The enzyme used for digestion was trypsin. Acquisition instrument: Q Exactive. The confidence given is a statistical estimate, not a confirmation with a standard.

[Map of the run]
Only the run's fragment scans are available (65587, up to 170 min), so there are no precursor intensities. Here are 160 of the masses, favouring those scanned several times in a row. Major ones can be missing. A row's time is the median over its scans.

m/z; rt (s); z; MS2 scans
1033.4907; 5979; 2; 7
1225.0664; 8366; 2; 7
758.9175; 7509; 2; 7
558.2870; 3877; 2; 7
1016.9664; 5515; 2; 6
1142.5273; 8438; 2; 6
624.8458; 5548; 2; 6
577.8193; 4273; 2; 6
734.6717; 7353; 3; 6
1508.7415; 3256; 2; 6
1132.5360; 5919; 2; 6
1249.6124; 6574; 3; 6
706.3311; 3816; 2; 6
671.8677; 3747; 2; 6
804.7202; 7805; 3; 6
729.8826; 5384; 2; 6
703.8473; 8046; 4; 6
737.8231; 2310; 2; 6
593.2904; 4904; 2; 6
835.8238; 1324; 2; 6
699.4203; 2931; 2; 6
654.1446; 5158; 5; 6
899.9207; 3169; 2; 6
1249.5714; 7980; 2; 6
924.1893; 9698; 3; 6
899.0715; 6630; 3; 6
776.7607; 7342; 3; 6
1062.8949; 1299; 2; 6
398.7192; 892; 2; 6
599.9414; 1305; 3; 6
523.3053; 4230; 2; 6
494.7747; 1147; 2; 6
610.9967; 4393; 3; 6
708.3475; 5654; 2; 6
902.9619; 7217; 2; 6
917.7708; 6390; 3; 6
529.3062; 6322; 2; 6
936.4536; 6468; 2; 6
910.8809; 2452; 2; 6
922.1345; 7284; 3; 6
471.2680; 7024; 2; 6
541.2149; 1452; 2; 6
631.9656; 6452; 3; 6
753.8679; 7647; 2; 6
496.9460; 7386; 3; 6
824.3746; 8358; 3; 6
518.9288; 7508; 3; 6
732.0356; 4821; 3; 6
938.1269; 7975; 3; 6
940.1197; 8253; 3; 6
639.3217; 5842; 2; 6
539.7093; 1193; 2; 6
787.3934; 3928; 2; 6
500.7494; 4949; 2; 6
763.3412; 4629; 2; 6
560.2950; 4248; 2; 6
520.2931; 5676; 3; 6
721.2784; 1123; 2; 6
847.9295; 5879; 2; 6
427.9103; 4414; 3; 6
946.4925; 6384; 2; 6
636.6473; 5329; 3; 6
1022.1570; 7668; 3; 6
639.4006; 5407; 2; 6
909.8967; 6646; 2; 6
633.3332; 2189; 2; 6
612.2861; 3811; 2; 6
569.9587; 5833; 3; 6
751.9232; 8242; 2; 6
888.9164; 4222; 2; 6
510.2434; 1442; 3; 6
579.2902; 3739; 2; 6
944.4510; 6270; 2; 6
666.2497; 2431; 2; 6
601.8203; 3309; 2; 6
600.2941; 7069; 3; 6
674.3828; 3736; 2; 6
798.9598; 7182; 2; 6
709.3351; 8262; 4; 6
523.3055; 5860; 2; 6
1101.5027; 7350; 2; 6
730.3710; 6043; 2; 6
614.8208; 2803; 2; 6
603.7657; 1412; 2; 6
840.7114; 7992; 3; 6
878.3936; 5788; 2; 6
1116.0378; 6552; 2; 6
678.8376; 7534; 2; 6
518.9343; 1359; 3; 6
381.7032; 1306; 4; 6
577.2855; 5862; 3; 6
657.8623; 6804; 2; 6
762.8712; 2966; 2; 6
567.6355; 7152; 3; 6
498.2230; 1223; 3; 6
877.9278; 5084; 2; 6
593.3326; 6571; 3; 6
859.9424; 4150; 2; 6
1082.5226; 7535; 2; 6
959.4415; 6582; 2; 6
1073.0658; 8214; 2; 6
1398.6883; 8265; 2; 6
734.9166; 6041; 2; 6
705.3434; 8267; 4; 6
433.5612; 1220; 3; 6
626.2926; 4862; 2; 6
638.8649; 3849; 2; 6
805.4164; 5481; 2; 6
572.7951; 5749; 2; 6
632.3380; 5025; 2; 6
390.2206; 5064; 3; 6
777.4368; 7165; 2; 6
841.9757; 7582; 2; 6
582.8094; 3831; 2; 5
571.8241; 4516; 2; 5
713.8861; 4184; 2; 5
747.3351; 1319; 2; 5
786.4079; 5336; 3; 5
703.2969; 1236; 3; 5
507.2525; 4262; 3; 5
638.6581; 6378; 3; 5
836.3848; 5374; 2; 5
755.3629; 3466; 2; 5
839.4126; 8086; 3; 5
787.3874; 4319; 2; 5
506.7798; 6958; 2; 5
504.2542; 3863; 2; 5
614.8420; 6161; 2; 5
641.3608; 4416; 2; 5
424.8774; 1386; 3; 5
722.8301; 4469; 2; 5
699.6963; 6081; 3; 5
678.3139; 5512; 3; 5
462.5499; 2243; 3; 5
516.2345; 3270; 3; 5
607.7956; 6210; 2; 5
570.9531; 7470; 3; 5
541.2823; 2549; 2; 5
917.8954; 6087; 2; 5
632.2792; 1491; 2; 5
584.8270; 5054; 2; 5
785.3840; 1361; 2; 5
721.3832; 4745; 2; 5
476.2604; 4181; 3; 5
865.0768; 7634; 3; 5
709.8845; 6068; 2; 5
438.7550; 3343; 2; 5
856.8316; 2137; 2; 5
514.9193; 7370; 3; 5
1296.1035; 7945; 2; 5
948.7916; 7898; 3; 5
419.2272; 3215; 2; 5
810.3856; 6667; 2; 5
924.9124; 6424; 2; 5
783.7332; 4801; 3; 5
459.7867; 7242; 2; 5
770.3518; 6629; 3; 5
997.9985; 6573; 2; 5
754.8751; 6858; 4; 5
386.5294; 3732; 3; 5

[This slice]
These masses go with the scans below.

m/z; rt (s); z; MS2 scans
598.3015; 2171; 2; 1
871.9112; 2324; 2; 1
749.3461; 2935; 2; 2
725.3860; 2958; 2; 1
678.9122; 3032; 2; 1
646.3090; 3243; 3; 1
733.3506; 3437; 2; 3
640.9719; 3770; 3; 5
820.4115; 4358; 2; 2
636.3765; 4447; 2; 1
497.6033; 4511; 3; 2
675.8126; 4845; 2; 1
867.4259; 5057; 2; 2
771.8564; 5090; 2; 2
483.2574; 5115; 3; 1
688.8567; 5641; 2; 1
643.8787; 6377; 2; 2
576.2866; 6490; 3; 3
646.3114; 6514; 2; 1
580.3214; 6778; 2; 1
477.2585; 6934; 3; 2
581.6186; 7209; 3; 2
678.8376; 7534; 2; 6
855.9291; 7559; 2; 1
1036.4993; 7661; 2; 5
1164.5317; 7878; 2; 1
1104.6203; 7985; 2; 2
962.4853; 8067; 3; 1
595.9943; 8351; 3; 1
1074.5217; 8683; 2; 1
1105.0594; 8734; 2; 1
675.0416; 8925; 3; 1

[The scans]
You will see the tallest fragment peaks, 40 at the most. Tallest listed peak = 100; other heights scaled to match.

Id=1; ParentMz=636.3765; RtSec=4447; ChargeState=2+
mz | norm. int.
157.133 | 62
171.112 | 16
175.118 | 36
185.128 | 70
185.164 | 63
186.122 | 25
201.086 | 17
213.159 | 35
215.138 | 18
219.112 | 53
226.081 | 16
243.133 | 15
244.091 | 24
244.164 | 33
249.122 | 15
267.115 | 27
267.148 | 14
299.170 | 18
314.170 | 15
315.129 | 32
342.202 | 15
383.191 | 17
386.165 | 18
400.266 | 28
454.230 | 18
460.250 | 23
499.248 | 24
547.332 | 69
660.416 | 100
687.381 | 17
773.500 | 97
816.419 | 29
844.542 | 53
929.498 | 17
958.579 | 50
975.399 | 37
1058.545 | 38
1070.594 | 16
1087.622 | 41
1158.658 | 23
Candidates:
- LAENALLFRPK - 0.99
Labelled peaks: 244.164 y2, 400.266 y3, 547.332 y4, 660.416 y5, 773.500 y6, 844.542 y7, 958.579 y8, 1087.622 y9, 1158.658 y10, 185.128 b2, 314.170 b3, 499.248 b5, 1070.594 y9-NH3, 157.133 a2, 201.086 AE internal, 226.081 EN-H2O internal, 244.091 EN internal, 299.170 NAL internal, 315.129 AEN internal, 386.165 AENA internal

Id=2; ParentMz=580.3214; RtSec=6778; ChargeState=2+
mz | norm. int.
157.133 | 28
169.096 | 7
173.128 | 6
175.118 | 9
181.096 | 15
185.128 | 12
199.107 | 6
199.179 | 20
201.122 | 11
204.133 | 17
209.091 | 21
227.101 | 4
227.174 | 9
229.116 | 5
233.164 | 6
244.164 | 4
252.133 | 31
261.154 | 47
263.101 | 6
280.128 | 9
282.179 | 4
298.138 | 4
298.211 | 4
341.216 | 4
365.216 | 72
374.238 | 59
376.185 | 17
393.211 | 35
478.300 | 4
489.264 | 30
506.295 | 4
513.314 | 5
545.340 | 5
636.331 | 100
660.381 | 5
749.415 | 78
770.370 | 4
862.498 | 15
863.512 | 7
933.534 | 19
Candidates:
- EPALIFDLGGK - 0.99
Labelled peaks: 204.133 y2, 261.154 y3, 374.238 y4, 489.264 y5, 636.331 y6, 749.415 y7, 862.498 y8, 933.534 y9, 227.101 b2, 298.138 b3, 209.091 b2-H2O, 280.128 b3-H2O, 393.211 b4-H2O, 506.295 b5-H2O, 199.107 a2, 157.133 AL-CO internal, 169.096 PA internal, 185.128 AL internal, 199.179 LI-CO internal, 201.122 DL-CO internal, 227.174 LI internal, 229.116 DL internal, 263.101 FD internal, 282.179 PAL internal, 298.211 ALI internal, 376.185 IFD internal

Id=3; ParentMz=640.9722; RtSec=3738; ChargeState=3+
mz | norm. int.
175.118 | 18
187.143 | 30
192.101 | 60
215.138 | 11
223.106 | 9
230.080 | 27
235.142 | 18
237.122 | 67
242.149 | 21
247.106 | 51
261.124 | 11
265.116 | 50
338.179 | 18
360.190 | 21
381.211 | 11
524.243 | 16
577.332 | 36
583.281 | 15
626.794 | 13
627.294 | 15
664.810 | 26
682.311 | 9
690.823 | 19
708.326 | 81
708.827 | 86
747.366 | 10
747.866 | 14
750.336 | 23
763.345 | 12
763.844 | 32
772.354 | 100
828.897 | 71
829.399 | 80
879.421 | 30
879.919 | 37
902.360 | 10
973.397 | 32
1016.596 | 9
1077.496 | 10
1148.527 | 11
Candidates:
- YTIQSYASTRPEGERY - 0.99
Labelled peaks: 338.179 y2, 524.243 y4, 750.336 y6, 583.281 y10 2+, 664.810 y11 2+, 708.326 y12 2+, 772.354 y13 2+, 828.897 y14 2+, 879.421 y15 2+, 265.116 b2, 1077.496 y9-NH3, 1148.527 y10-NH3, 763.345 y13-H2O 2+, 763.844 y13-NH3 2+, 247.106 b2-H2O, 360.190 b3-H2O, 690.823 b12-NH3 2+, 237.122 a2, 187.143 TI-CO internal, 215.138 TI internal, 242.149 IQ internal, 708.827 y12 2+ isotope, 829.399 y14 2+ isotope, 879.919 y15 2+ isotope

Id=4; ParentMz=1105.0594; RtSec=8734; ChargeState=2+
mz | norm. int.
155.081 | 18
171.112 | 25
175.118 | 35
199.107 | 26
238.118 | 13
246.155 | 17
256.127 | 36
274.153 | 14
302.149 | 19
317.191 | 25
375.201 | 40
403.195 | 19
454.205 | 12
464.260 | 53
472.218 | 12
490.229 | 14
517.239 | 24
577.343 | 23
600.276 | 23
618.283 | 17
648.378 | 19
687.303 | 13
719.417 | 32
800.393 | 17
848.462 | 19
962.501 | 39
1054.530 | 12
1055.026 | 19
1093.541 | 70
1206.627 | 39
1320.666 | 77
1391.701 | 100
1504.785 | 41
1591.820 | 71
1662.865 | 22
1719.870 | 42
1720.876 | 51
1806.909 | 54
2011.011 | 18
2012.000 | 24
Candidates:
- TPGFSGASLANLMNEAAIFAAR - 0.99
Labelled peaks: 175.118 y1, 246.155 y2, 317.191 y3, 464.260 y4, 577.343 y5, 648.378 y6, 719.417 y7, 848.462 y8, 962.501 y9, 1093.541 y10, 1206.627 y11, 1320.666 y12, 1391.701 y13, 1504.785 y14, 1591.820 y15, 1662.865 y16, 1719.870 y17, 1806.909 y18, 2011.011 y20, 1054.530 y21 2+, 199.107 b2, 256.127 b3, 403.195 b4, 490.229 b5, 618.283 b7, 238.118 b3-H2O, 472.218 b5-H2O, 600.276 b7-H2O, 687.303 b8-H2O, 800.393 b9-H2O, 171.112 a2, 375.201 a4, 155.081 PG internal, 302.149 PGF internal, 517.239 PGFSGA internal, 1055.026 y21 2+ isotope, 1720.876 y17 isotope, 2012.000 y20 isotope

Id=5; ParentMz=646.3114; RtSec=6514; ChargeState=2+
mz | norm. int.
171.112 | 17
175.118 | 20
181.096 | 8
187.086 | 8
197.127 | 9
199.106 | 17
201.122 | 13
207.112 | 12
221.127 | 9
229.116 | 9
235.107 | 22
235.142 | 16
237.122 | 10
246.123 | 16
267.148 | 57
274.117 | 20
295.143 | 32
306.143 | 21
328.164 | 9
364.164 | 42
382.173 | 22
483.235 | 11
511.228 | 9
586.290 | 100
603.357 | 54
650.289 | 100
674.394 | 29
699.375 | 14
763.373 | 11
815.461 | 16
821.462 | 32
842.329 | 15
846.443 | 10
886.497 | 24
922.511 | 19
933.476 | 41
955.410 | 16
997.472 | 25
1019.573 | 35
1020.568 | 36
Candidates:
- FFSFIPGM(ox)SSR - 0.98
Labelled peaks: 175.118 y1, 650.289 y6, 763.373 y7, 997.472 y9, 295.143 b2, 382.173 b3, 586.290 y6-CH4SO, 699.375 y7-CH4SO, 846.443 y8-CH4SO, 933.476 y9-CH4SO, 364.164 b3-H2O, 511.228 b4-H2O, 267.148 a2

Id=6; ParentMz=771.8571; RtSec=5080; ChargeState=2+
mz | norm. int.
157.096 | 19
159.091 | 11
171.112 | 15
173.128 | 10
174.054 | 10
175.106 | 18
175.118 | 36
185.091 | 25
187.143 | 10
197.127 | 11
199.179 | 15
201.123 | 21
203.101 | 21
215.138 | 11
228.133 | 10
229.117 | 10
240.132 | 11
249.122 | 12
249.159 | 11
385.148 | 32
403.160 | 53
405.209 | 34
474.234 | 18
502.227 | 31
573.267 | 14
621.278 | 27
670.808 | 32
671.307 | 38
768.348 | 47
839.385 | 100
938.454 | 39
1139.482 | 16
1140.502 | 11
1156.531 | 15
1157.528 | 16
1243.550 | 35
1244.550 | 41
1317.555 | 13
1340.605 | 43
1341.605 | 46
Candidates:
- TTPSW(diox)VAFTESER - 0.90
Labelled peaks: 175.118 y1, 621.278 y5, 768.348 y6, 839.385 y7, 938.454 y8, 1156.531 y9, 1243.550 y10, 1340.605 y11, 670.808 y11 2+, 203.101 b2, 502.227 y4-H2O, 1139.482 y9-NH3, 185.091 b2-H2O, 175.106 a2, 171.112 VA internal, 249.122 FT internal, 385.148 PSW(diox)-H2O internal, 403.160 PSW(diox) internal, 573.267 PSW(diox)VA internal, 159.091 immonium W, 671.307 y11 2+ isotope, 1157.528 y9 isotope, 1244.550 y10 isotope, 1341.605 y11 isotope

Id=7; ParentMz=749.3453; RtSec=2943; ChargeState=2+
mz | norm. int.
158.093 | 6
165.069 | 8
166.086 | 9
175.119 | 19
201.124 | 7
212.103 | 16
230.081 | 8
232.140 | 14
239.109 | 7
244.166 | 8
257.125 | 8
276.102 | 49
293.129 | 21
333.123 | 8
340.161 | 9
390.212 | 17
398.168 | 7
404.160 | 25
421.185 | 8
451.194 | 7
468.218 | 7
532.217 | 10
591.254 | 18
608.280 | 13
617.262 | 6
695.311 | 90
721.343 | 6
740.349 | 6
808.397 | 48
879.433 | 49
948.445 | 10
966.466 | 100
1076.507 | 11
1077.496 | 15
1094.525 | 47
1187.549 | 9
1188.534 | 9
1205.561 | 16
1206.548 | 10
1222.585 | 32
Candidates:
- AGM(ox)QQSAISW(diox)GTGR - 0.90
Labelled peaks: 175.119 y1, 232.140 y2, 390.212 y4, 608.280 y5, 695.311 y6, 808.397 y7, 879.433 y8, 966.466 y9, 1094.525 y10, 1222.585 y11, 276.102 b3, 404.160 b4, 532.217 b5, 158.093 y1-NH3, 591.254 y5-NH3, 1076.507 y10-H2O, 1077.496 y10-NH3, 1205.561 y11-NH3, 212.103 b3-CH4SO, 340.161 b4-CH4SO, 468.218 b5-CH4SO, 201.124 IS internal, 257.125 QQ internal, 333.123 GM(ox)Q internal

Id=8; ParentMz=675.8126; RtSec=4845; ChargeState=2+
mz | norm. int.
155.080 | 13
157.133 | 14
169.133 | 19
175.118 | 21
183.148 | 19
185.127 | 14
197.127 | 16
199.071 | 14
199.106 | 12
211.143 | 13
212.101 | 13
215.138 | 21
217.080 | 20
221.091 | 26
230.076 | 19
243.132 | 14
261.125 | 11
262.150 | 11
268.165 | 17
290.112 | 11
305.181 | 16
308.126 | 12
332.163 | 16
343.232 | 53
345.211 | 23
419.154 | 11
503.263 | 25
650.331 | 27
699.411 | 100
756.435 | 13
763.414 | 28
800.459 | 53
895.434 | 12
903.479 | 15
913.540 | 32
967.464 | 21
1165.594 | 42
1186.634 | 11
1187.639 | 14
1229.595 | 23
Candidates:
- DNGPGM(ox)LFC(cam)PVK - 0.99
Labelled peaks: 343.232 y3, 503.263 y4, 650.331 y5, 763.414 y6, 967.464 y8, 230.076 b2, 212.101 GPG internal

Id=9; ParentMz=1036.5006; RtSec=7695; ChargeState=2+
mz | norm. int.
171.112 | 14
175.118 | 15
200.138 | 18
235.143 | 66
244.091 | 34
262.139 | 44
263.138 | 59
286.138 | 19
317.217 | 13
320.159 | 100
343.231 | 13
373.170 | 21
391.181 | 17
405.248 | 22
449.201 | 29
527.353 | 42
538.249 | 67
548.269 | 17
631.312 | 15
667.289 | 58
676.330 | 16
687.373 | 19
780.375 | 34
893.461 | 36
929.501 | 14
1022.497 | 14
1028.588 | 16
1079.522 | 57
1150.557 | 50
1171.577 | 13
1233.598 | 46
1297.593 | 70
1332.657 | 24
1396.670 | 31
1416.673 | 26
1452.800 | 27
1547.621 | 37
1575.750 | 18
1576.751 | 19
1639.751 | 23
Candidates:
- VYGLDQVM(ox)AGELLEFEDK - 0.99
Labelled peaks: 262.139 y2, 391.181 y3, 538.249 y4, 667.289 y5, 780.375 y6, 893.461 y7, 1022.497 y8, 1079.522 y9, 1150.557 y10, 1297.593 y11, 1396.670 y12, 1639.751 y14, 263.138 b2, 320.159 b3, 548.269 b5, 676.330 b6, 373.170 y3-H2O, 1233.598 y11-CH4SO, 1332.657 y12-CH4SO, 1575.750 y14-CH4SO, 235.143 a2, 171.112 GL internal, 244.091 DQ internal, 286.138 GLD internal, 449.201 YGLD internal, 1576.751 y14-CH4SO isotope

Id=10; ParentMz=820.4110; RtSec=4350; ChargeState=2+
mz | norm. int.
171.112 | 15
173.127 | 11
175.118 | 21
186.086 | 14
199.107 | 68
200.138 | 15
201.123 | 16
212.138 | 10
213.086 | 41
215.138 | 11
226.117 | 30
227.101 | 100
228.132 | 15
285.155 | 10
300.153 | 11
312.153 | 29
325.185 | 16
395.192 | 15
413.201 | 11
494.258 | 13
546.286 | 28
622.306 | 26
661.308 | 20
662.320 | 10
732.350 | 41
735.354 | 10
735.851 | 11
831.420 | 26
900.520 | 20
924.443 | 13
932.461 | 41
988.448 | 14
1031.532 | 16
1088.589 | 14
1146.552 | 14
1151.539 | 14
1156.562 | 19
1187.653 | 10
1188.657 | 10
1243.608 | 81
Candidates:
- GIPEPDVTVADGNVEK - 0.99
Labelled peaks: 546.286 y5, 661.308 y6, 732.350 y7, 831.420 y8, 932.461 y9, 1031.532 y10, 1146.552 y11, 1243.608 y12, 622.306 y12 2+, 735.354 y14 2+, 171.112 b2, 494.258 b5, 1151.539 b12, 312.153 PDV internal, 413.201 PDVT internal, 735.851 y14 2+ isotope

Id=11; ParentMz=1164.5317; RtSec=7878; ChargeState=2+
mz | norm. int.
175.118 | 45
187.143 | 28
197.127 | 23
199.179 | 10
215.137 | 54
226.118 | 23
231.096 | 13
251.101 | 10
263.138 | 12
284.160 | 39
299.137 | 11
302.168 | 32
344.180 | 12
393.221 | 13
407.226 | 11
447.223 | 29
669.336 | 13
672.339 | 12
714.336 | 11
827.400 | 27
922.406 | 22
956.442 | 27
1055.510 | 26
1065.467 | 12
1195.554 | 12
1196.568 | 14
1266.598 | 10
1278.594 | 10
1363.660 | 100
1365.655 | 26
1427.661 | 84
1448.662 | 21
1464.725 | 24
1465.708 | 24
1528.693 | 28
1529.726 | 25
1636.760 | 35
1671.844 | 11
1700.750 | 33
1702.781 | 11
Candidates:
- TLSYYGDTPAGM(ox)VESAFEFAR - 0.99
Labelled peaks: 175.118 y1, 393.221 y3, 669.336 y5, 827.400 y7, 956.442 y8, 1055.510 y9, 1427.661 y13, 714.336 y13 2+, 1528.693 y14, 1700.750 y16, 215.137 b2, 302.168 b3, 1266.598 y12-CH4SO, 1363.660 y13-CH4SO, 1636.760 y16-CH4SO, 197.127 b2-H2O, 284.160 b3-H2O, 447.223 b4-H2O, 187.143 a2, 226.118 PAG internal, 251.101 SY internal

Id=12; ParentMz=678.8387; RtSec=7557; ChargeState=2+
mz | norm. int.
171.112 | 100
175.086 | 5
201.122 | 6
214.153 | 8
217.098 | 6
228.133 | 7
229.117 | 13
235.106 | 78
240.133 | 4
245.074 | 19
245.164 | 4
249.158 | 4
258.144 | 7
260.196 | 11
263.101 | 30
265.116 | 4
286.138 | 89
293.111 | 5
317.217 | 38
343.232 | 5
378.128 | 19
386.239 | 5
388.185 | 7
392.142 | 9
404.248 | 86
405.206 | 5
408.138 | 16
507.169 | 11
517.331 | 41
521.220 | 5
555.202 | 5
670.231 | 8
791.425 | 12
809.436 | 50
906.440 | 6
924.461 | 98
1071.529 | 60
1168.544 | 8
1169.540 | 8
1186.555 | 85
Candidates: none found

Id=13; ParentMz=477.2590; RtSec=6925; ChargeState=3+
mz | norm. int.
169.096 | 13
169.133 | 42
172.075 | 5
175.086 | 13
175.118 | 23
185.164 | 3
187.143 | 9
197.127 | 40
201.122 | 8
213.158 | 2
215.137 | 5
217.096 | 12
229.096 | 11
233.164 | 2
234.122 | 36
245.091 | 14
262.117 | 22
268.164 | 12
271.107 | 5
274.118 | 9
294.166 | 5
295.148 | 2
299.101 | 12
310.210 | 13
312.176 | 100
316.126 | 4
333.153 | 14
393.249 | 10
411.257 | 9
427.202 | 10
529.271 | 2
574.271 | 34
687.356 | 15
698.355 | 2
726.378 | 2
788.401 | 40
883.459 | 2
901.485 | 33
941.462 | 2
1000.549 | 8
Candidates: unidentified

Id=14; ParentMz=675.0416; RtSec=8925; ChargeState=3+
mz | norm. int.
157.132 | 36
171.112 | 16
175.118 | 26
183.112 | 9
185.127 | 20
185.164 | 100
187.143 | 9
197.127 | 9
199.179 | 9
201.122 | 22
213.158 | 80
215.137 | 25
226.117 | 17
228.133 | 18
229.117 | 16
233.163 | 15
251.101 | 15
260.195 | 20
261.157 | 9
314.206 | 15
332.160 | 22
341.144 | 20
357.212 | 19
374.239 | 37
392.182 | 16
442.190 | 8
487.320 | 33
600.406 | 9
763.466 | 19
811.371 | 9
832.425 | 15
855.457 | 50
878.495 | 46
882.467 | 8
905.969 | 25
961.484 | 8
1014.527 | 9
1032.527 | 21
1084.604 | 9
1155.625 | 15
Candidates:
- VLTPQDTLAAIDYLINLK plus a sodium ion in place of a proton (+21.982 Da), site not determined - 0.90
Labelled peaks: 260.195 y2, 374.239 y3, 487.320 y4, 600.406 y5, 763.466 y6, 878.495 y7, 855.457 y15 2+, 905.969 y16 2+, 213.158 b2, 314.206 b3, 961.484 b9, 1032.527 b10, 357.212 y3-NH3, 1014.527 b10-H2O, 185.164 a2, 157.132 LA-CO internal, 185.127 LA internal, 187.143 LT-CO internal, 197.127 LT-H2O internal, 201.122 ID-CO internal, 215.137 LT internal, 226.117 PQ internal, 228.133 IN internal, 229.117 ID internal, 392.182 IDY internal

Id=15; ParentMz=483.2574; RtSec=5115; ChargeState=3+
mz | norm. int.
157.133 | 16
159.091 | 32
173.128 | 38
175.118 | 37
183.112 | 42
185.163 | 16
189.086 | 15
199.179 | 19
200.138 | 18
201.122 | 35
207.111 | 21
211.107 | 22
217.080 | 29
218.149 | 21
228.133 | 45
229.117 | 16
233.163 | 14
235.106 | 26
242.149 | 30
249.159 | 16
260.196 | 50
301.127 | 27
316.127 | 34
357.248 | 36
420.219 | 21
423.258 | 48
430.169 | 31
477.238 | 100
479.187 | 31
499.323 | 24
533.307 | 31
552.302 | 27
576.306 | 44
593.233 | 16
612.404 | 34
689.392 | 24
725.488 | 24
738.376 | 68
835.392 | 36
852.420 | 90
Candidates:
- SEIDDVVLVGGSTR via the M+1 peak - 0.90
Labelled peaks: 175.118 y1, 420.219 y4, 477.238 y5, 576.306 y6, 689.392 y7, 217.080 b2, 189.086 a2

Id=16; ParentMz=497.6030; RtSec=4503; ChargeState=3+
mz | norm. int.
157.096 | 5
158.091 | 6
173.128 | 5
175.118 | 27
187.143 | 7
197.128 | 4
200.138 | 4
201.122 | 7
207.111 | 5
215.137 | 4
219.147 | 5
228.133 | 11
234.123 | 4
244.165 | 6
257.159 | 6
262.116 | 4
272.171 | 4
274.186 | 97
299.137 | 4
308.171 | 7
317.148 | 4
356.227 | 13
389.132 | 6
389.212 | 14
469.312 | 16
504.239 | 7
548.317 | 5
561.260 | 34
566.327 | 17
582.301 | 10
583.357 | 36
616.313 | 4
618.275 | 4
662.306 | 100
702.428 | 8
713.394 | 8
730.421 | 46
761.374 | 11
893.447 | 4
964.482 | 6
Candidates:
- KGVAINFVTGDDVR - 0.99
Labelled peaks: 175.118 y1, 274.186 y2, 389.212 y3, 504.239 y4, 561.260 y5, 662.306 y6, 761.374 y7, 356.227 b4, 469.312 b5, 583.357 b6, 730.421 b7, 158.091 y1-NH3, 257.159 y2-NH3, 566.327 b6-NH3, 713.394 b7-NH3, 702.428 a7, 157.096 GV internal, 173.128 VT-CO internal, 200.138 IN-CO internal, 201.122 VT internal, 228.133 IN internal, 234.123 NF-CO internal, 262.116 NF internal

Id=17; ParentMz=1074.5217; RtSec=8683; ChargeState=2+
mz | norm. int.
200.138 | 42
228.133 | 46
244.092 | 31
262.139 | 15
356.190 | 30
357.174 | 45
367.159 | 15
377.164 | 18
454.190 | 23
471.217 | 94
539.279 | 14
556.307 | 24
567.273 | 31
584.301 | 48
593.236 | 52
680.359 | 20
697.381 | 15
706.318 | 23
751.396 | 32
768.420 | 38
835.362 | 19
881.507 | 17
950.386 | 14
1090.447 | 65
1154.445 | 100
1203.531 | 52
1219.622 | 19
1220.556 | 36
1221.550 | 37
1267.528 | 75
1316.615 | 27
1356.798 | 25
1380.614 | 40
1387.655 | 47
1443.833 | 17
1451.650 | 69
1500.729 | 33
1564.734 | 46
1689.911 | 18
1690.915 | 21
Candidates:
- NLQDIIAILGM(ox)DELSEDDK - 0.99
Labelled peaks: 262.139 y2, 377.164 y3, 593.236 y5, 706.318 y6, 835.362 y7, 950.386 y8, 1154.445 y10, 1267.528 y11, 1380.614 y12, 1451.650 y13, 1564.734 y14, 228.133 b2, 356.190 b3, 471.217 b4, 584.301 b5, 697.381 b6, 768.420 b7, 881.507 b8, 1090.447 y10-CH4SO, 1203.531 y11-CH4SO, 1316.615 y12-CH4SO, 1387.655 y13-CH4SO, 1500.729 y14-CH4SO, 454.190 b4-NH3, 567.273 b5-NH3, 680.359 b6-NH3, 751.396 b7-NH3, 200.138 a2, 556.307 a5, 244.092 QD internal, 357.174 LQD internal

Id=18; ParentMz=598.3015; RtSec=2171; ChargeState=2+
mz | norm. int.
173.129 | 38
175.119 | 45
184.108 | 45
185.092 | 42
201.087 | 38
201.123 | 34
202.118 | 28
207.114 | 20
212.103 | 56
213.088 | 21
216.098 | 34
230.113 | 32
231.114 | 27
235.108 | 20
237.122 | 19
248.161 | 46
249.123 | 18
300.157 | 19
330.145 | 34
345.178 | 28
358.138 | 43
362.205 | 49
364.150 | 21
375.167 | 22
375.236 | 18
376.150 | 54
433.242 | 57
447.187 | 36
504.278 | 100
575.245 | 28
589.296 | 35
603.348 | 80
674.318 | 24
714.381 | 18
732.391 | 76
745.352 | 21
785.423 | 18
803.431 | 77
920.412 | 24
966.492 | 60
Candidates:
- QTYAEVAANTK - 0.99
Labelled peaks: 248.161 y2, 362.205 y3, 433.242 y4, 504.278 y5, 603.348 y6, 732.391 y7, 803.431 y8, 966.492 y9, 230.113 b2, 345.178 y3-NH3, 714.381 y7-H2O, 785.423 y8-H2O, 212.103 b2-H2O, 213.088 b2-NH3, 375.167 b3-H2O, 376.150 b3-NH3, 447.187 b4-NH3, 575.245 b5-H2O, 674.318 b6-H2O, 745.352 b7-H2O, 202.118 a2, 589.296 p-H2O 2+, 201.087 AE internal, 207.114 YA-CO internal, 216.098 NT internal, 235.108 YA internal, 300.157 AEV internal, 364.150 YAE internal

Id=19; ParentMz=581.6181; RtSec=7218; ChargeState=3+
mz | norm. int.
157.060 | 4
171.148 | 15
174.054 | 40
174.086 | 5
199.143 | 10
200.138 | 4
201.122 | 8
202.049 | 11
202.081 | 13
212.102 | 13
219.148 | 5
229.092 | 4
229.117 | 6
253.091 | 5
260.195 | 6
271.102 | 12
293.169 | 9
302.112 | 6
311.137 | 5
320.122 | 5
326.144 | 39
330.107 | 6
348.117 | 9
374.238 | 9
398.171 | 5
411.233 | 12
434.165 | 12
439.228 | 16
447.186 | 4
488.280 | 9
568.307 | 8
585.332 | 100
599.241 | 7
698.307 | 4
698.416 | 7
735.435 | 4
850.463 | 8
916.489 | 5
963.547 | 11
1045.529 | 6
Candidates:
- NSSYFVEW(diox)IPNNIK - 0.90
Labelled peaks: 260.195 y2, 374.238 y3, 488.280 y4, 585.332 y5, 293.169 y5 2+, 698.416 y6, 916.489 y7, 1045.529 y8, 202.081 b2, 599.241 b5, 698.307 b6, 568.307 y5-NH3, 271.102 b3-H2O, 434.165 b4-H2O, 174.086 a2, 201.122 VE-CO internal, 212.102 PN internal, 229.092 NN internal, 229.117 VE internal, 311.137 YF internal, 320.122 EW(diox)-CO internal, 326.144 PNN internal, 330.107 EW(diox)-H2O internal, 348.117 EW(diox) internal, 398.171 SYF internal, 439.228 IPNN internal, 447.186 VEW(diox) internal

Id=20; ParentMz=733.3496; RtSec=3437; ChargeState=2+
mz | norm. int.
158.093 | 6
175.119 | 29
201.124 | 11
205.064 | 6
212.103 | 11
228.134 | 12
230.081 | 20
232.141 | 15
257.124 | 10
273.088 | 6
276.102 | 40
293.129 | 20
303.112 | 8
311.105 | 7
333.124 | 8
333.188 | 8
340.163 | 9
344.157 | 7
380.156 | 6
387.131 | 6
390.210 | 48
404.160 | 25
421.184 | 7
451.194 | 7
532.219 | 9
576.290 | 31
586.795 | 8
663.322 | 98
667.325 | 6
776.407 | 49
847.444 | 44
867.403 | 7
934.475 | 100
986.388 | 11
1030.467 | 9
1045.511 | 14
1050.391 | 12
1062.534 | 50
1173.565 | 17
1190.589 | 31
Against scan 7, the neutral mass is about 31.99 Da lighter. Recurring here: that scan's b3, b4, b5, y1, y2 and y4. Moved by the same mass: that scan's y5 to 576.290, y6 to 663.322, y7 to 776.407, y8 to 847.444, y9 to 934.475.
Candidates:
- AGM(ox)QQSAISWGTGR - 0.99
Labelled peaks: 175.119 y1, 232.141 y2, 333.188 y3, 390.210 y4, 576.290 y5, 663.322 y6, 776.407 y7, 847.444 y8, 934.475 y9, 1062.534 y10, 1190.589 y11, 276.102 b3, 404.160 b4, 532.219 b5, 158.093 y1-NH3, 1045.511 y10-NH3, 1173.565 y11-NH3, 586.795 y11-H2O 2+, 212.103 b3-CH4SO, 340.163 b4-CH4SO, 387.131 b4-NH3, 201.124 IS internal, 205.064 GM(ox) internal, 257.124 QQ internal, 333.124 GM(ox)Q internal, 344.157 QQS internal

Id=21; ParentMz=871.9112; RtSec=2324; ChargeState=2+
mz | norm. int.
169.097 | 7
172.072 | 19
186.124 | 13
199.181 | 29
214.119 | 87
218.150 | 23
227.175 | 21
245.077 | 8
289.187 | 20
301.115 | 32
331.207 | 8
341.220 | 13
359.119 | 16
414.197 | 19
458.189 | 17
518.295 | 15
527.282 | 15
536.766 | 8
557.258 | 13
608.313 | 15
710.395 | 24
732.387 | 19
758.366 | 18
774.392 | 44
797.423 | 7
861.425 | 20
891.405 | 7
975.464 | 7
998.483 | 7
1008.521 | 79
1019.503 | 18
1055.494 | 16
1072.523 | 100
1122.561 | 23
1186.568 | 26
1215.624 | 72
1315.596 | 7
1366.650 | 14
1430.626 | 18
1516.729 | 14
Candidates:
- VNVDENPNSPAQM(ox)GVR - 0.99
Labelled peaks: 331.207 y3, 774.392 y7, 861.425 y8, 975.464 y9, 1072.523 y10, 536.766 y10 2+, 1186.568 y11, 1315.596 y12, 1430.626 y13, 214.119 b2, 557.258 b5, 710.395 y7-CH4SO, 797.423 y8-CH4SO, 1008.521 y10-CH4SO, 1055.494 y10-NH3, 1122.561 y11-CH4SO, 186.124 a2, 359.119 DEN internal, 458.189 NVDE internal

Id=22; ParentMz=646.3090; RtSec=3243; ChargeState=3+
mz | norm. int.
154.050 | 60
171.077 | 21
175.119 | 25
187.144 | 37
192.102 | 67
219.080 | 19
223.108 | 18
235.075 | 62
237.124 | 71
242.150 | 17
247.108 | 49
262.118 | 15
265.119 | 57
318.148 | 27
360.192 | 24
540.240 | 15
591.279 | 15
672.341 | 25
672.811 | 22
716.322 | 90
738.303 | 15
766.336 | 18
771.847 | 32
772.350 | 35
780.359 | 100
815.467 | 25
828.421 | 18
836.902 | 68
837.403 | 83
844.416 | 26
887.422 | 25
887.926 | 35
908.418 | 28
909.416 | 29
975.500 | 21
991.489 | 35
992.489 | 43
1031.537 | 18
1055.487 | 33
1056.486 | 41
Candidates: unknown

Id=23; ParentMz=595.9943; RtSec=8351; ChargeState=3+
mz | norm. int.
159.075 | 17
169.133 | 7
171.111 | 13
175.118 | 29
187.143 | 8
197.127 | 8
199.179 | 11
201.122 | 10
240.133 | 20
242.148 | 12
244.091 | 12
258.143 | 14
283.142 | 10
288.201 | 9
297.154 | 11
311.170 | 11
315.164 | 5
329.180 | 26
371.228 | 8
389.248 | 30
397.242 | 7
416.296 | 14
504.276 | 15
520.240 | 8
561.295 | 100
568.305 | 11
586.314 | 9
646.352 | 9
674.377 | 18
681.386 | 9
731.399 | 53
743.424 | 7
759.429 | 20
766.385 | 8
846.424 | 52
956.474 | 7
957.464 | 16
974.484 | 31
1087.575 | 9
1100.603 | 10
Candidates:
- SAIGIGSLLQDGLGDTIR - 0.99
Labelled peaks: 175.118 y1, 288.201 y2, 389.248 y3, 504.276 y4, 561.295 y5, 674.377 y6, 731.399 y7, 846.424 y8, 974.484 y9, 1087.575 y10, 159.075 b2, 329.180 b4, 586.314 b7, 956.474 y9-H2O, 957.464 y9-NH3, 311.170 b4-H2O, 568.305 b7-H2O, 681.386 b8-H2O, 171.111 IG internal, 201.122 SL internal, 240.133 IGS-H2O internal, 242.148 LQ internal, 244.091 QD internal, 258.143 IGS internal, 315.164 GIGS internal, 371.228 IGSL internal

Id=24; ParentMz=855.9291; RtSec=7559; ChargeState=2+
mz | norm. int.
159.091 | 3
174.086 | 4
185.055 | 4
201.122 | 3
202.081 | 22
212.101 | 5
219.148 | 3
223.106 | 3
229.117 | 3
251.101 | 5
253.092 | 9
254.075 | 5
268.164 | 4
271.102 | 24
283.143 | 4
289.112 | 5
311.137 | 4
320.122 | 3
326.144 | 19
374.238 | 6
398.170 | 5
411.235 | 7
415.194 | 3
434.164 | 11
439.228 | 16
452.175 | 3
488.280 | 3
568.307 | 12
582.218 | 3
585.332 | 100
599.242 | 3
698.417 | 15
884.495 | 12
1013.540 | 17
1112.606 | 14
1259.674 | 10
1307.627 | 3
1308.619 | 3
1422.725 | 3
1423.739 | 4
Against scan 19, the neutral mass is about 31.99 Da lighter. The peaks in common include scan 19's b2, b5, y3, y4, y5 and y6. Shifted by that mass: that scan's y7 to 884.495, y8 to 1013.540.
Candidates:
- NSSYFVEWIPNNIK - 0.99
Labelled peaks: 374.238 y3, 488.280 y4, 585.332 y5, 698.417 y6, 884.495 y7, 1013.540 y8, 1112.606 y9, 1259.674 y10, 1422.725 y11, 202.081 b2, 289.112 b3, 452.175 b4, 599.242 b5, 568.307 y5-NH3, 185.055 b2-NH3, 271.102 b3-H2O, 434.164 b4-H2O, 582.218 b5-NH3, 174.086 a2, 201.122 VE-CO internal, 212.101 PN internal, 223.106 SY-CO internal, 229.117 VE internal, 251.101 SY internal, 283.143 YF-CO internal, 311.137 YF internal, 326.144 PNN internal, 398.170 SYF internal, 415.194 VEW internal, 439.228 IPNN internal, 159.091 immonium W, 1423.739 y11 isotope

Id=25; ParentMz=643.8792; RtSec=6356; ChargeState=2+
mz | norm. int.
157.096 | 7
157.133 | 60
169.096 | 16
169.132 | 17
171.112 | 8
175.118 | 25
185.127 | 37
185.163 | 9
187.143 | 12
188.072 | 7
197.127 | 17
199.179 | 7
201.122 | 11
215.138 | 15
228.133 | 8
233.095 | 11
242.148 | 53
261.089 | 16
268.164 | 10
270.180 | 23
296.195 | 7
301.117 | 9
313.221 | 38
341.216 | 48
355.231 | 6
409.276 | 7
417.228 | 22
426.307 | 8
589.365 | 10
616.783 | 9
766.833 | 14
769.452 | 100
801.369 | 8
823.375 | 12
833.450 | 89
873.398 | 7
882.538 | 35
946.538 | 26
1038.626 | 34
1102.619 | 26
Candidates:
- ALGVLPM(ox)LTISR - 0.99
Labelled peaks: 175.118 y1, 589.365 y5, 833.450 y7, 417.228 y7 2+, 946.538 y8, 1102.619 y10, 185.127 b2, 242.148 b3, 341.216 b4, 769.452 y7-CH4SO, 882.538 y8-CH4SO, 1038.626 y10-CH4SO, 157.133 a2, 313.221 a4, 157.096 GV internal, 171.112 LG internal, 187.143 LT-CO internal, 197.127 LT-H2O internal, 201.122 IS internal, 215.138 LT internal, 270.180 LGV internal

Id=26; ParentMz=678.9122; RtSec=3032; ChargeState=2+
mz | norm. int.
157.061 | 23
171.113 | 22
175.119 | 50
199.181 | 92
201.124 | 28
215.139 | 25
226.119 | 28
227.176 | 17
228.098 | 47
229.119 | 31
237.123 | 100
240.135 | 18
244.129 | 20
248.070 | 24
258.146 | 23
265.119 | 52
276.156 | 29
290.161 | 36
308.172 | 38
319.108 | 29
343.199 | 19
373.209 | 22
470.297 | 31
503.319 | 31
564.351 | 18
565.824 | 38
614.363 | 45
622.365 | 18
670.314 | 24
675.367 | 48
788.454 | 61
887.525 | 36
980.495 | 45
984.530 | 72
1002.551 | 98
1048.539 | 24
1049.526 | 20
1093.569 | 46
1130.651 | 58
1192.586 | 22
Candidates: no reliable match

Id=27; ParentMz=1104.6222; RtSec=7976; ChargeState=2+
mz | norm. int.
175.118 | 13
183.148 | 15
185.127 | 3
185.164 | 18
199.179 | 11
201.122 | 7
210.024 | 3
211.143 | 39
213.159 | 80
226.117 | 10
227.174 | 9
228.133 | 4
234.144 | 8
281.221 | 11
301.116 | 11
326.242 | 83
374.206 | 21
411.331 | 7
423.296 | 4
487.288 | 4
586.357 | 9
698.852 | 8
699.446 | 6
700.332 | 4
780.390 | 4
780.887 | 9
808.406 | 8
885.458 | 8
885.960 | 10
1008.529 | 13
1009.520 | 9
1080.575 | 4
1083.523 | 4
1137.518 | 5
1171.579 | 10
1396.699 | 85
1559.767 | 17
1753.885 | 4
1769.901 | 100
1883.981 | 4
Candidates:
- LVIIPLYPQYSISTTGSSIR - 0.90
Labelled peaks: 175.118 y1, 808.406 y8, 1008.529 y10, 1171.579 y11, 1396.699 y13, 698.852 y13 2+, 1559.767 y14, 780.390 y14 2+, 1769.901 y16, 885.458 y16 2+, 213.159 b2, 326.242 b3, 185.164 a2, 183.148 IP-CO internal, 199.179 II-CO internal, 201.122 SI internal, 211.143 IP internal, 226.117 PQ internal, 227.174 II internal, 374.206 PLY internal, 423.296 VIIP internal, 487.288 IPLY internal, 885.960 y16 2+ isotope

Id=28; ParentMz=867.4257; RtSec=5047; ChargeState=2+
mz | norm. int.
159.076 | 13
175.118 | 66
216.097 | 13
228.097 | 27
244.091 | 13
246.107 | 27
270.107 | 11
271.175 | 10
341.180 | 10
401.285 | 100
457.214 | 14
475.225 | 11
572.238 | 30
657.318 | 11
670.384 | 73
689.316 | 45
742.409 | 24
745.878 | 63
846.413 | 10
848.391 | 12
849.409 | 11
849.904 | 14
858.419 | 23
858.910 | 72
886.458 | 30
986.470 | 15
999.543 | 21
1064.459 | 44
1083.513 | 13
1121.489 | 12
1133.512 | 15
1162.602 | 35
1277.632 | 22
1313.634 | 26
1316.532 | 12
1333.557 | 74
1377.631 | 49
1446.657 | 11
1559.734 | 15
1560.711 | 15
Candidates:
- NEGRDYVTEGPN(deam)ILR - 0.99
Labelled peaks: 175.118 y1, 401.285 y3, 670.384 y6, 999.543 y9, 1162.602 y10, 1277.632 y11, 745.878 y13 2+, 244.091 b2, 457.214 b4, 572.238 b5, 1064.459 b9, 1121.489 b10, 1333.557 b12, 1446.657 b13, 1559.734 b14, 271.175 y2-NH3, 1316.532 b12-NH3, 216.097 a2, 858.419 p-H2O 2+, 858.910 p-NH3 2+, 270.107 GPN(deam) internal

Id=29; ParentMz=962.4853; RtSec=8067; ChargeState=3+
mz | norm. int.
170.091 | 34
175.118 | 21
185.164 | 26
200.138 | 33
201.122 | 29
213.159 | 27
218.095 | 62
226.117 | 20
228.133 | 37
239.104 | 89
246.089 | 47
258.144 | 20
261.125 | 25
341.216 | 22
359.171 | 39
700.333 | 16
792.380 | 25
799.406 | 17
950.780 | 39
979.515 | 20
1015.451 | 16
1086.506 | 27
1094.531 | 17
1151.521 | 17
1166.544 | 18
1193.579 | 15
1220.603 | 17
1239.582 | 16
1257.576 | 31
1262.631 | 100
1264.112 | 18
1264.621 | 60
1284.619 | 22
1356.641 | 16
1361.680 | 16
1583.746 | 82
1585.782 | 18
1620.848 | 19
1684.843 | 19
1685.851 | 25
Candidates:
- NMISGSAQADVALLMVPADGNFTTAIQK with a sodium ion in place of a proton (+21.982 Da); the site is not settled - 0.40
Labelled peaks: 979.515 y9, 1094.531 y10, 1262.631 y12, 1361.680 y13, 1220.603 y24 2+, 1264.112 y25 2+, 246.089 b2, 359.171 b3, 258.144 y2-NH3, 218.095 a2

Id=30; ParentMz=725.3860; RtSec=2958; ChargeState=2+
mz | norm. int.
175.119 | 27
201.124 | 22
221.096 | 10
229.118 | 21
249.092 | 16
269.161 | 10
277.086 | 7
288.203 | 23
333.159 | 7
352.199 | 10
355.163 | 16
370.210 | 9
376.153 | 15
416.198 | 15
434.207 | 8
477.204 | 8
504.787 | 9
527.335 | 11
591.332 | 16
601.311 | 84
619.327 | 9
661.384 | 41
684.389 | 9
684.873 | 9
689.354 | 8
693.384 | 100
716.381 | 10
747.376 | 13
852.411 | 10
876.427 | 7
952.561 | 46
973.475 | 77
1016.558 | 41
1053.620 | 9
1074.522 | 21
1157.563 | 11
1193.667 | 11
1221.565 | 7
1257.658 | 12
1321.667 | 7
Candidates:
- KGM(ox)TPSQIGVM(ox)LR - 0.99
Labelled peaks: 175.119 y1, 288.203 y2, 591.332 y5, 1016.558 y9, 1321.667 y12, 333.159 b3, 434.207 b4, 527.335 y5-CH4SO, 952.561 y9-CH4SO, 1257.658 y12-CH4SO, 269.161 b3-CH4SO, 370.210 b4-CH4SO, 416.198 b4-H2O, 693.384 p-CH4SO 2+, 716.381 p-H2O 2+

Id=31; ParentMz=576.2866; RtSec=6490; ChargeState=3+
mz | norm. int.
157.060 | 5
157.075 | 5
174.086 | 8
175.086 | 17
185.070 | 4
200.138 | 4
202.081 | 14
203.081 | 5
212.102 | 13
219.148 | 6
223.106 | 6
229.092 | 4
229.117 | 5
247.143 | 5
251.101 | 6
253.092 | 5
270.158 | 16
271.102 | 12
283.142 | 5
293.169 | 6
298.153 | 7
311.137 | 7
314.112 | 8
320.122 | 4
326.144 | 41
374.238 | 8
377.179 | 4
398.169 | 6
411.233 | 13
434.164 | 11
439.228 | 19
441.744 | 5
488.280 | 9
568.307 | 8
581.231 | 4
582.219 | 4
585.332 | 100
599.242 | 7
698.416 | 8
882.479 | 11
Candidates:
- NSSYFVEW(ox)IPNNIK - 0.40
Labelled peaks: 374.238 y3, 488.280 y4, 585.332 y5, 293.169 y5 2+, 698.416 y6, 202.081 b2, 599.242 b5, 568.307 y5-NH3, 271.102 b3-H2O, 434.164 b4-H2O, 581.231 b5-H2O, 582.219 b5-NH3, 174.086 a2, 212.102 PN internal, 219.148 FV-CO internal, 223.106 SY-CO internal, 229.092 NN internal, 229.117 VE internal, 247.143 FV internal, 251.101 SY internal, 283.142 YF-CO internal, 311.137 YF internal, 326.144 PNN internal, 398.169 SYF internal, 439.228 IPNN internal

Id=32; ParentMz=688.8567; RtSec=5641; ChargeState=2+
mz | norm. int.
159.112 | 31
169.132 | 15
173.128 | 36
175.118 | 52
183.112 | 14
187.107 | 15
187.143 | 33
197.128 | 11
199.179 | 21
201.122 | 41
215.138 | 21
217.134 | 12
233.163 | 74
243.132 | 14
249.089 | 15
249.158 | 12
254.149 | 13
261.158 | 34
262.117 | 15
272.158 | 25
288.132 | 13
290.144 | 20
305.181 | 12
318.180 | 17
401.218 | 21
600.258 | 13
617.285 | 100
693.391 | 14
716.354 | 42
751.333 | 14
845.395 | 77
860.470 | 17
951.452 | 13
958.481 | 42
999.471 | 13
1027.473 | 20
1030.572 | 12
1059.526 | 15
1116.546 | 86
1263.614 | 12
Candidates:
- LFGTLEVPTEDR - 0.99
Labelled peaks: 175.118 y1, 290.144 y2, 617.285 y5, 716.354 y6, 845.395 y7, 958.481 y8, 1059.526 y9, 1116.546 y10, 1263.614 y11, 261.158 b2, 318.180 b3, 600.258 y5-NH3, 401.218 b4-H2O, 233.163 a2, 169.132 VP-CO internal, 187.143 TL-CO internal, 197.128 VP internal, 215.138 TL internal, 243.132 LE internal, 254.149 GTL-H2O internal, 272.158 GTL internal

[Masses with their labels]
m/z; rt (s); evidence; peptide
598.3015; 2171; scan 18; QTYAEVAANTK
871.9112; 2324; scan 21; VNVDENPNSPAQM(ox)GVR
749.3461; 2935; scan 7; AGM(ox)QQSAISW(diox)GTGR
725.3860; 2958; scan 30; KGM(ox)TPSQIGVM(ox)LR
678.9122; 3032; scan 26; unassigned
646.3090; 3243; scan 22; unassigned
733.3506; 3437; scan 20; AGM(ox)QQSAISWGTGR
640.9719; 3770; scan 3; YTIQSYASTRPEGERY
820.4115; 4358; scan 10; GIPEPDVTVADGNVEK
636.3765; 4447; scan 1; LAENALLFRPK
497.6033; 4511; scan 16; KGVAINFVTGDDVR
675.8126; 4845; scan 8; DNGPGM(ox)LFC(cam)PVK
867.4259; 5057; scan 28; NEGRDYVTEGPN(deam)ILR
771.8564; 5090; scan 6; TTPSW(diox)VAFTESER
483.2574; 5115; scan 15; SEIDDVVLVGGSTR via the M+1 peak
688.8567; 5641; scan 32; LFGTLEVPTEDR
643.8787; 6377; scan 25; ALGVLPM(ox)LTISR
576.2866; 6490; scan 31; NSSYFVEW(ox)IPNNIK (only a guess)
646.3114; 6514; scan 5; FFSFIPGM(ox)SSR
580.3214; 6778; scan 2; EPALIFDLGGK
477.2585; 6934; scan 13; unassigned
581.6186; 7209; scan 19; NSSYFVEW(diox)IPNNIK
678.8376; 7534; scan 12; unassigned
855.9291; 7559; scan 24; NSSYFVEWIPNNIK
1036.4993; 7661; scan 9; VYGLDQVM(ox)AGELLEFEDK
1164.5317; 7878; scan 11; TLSYYGDTPAGM(ox)VESAFEFAR
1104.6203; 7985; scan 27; LVIIPLYPQYSISTTGSSIR
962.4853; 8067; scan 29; NMISGSAQADVALLMVPADGNFTTAIQK with a sodium ion in place of a proton (+21.982 Da) (unlocalised) (only a guess)
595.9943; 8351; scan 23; SAIGIGSLLQDGLGDTIR
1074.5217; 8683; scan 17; NLQDIIAILGM(ox)DELSEDDK
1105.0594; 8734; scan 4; TPGFSGASLANLMNEAAIFAAR
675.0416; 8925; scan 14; VLTPQDTLAAIDYLINLK and a sodium ion in place of a proton (+21.982 Da), position not fixed by the fragments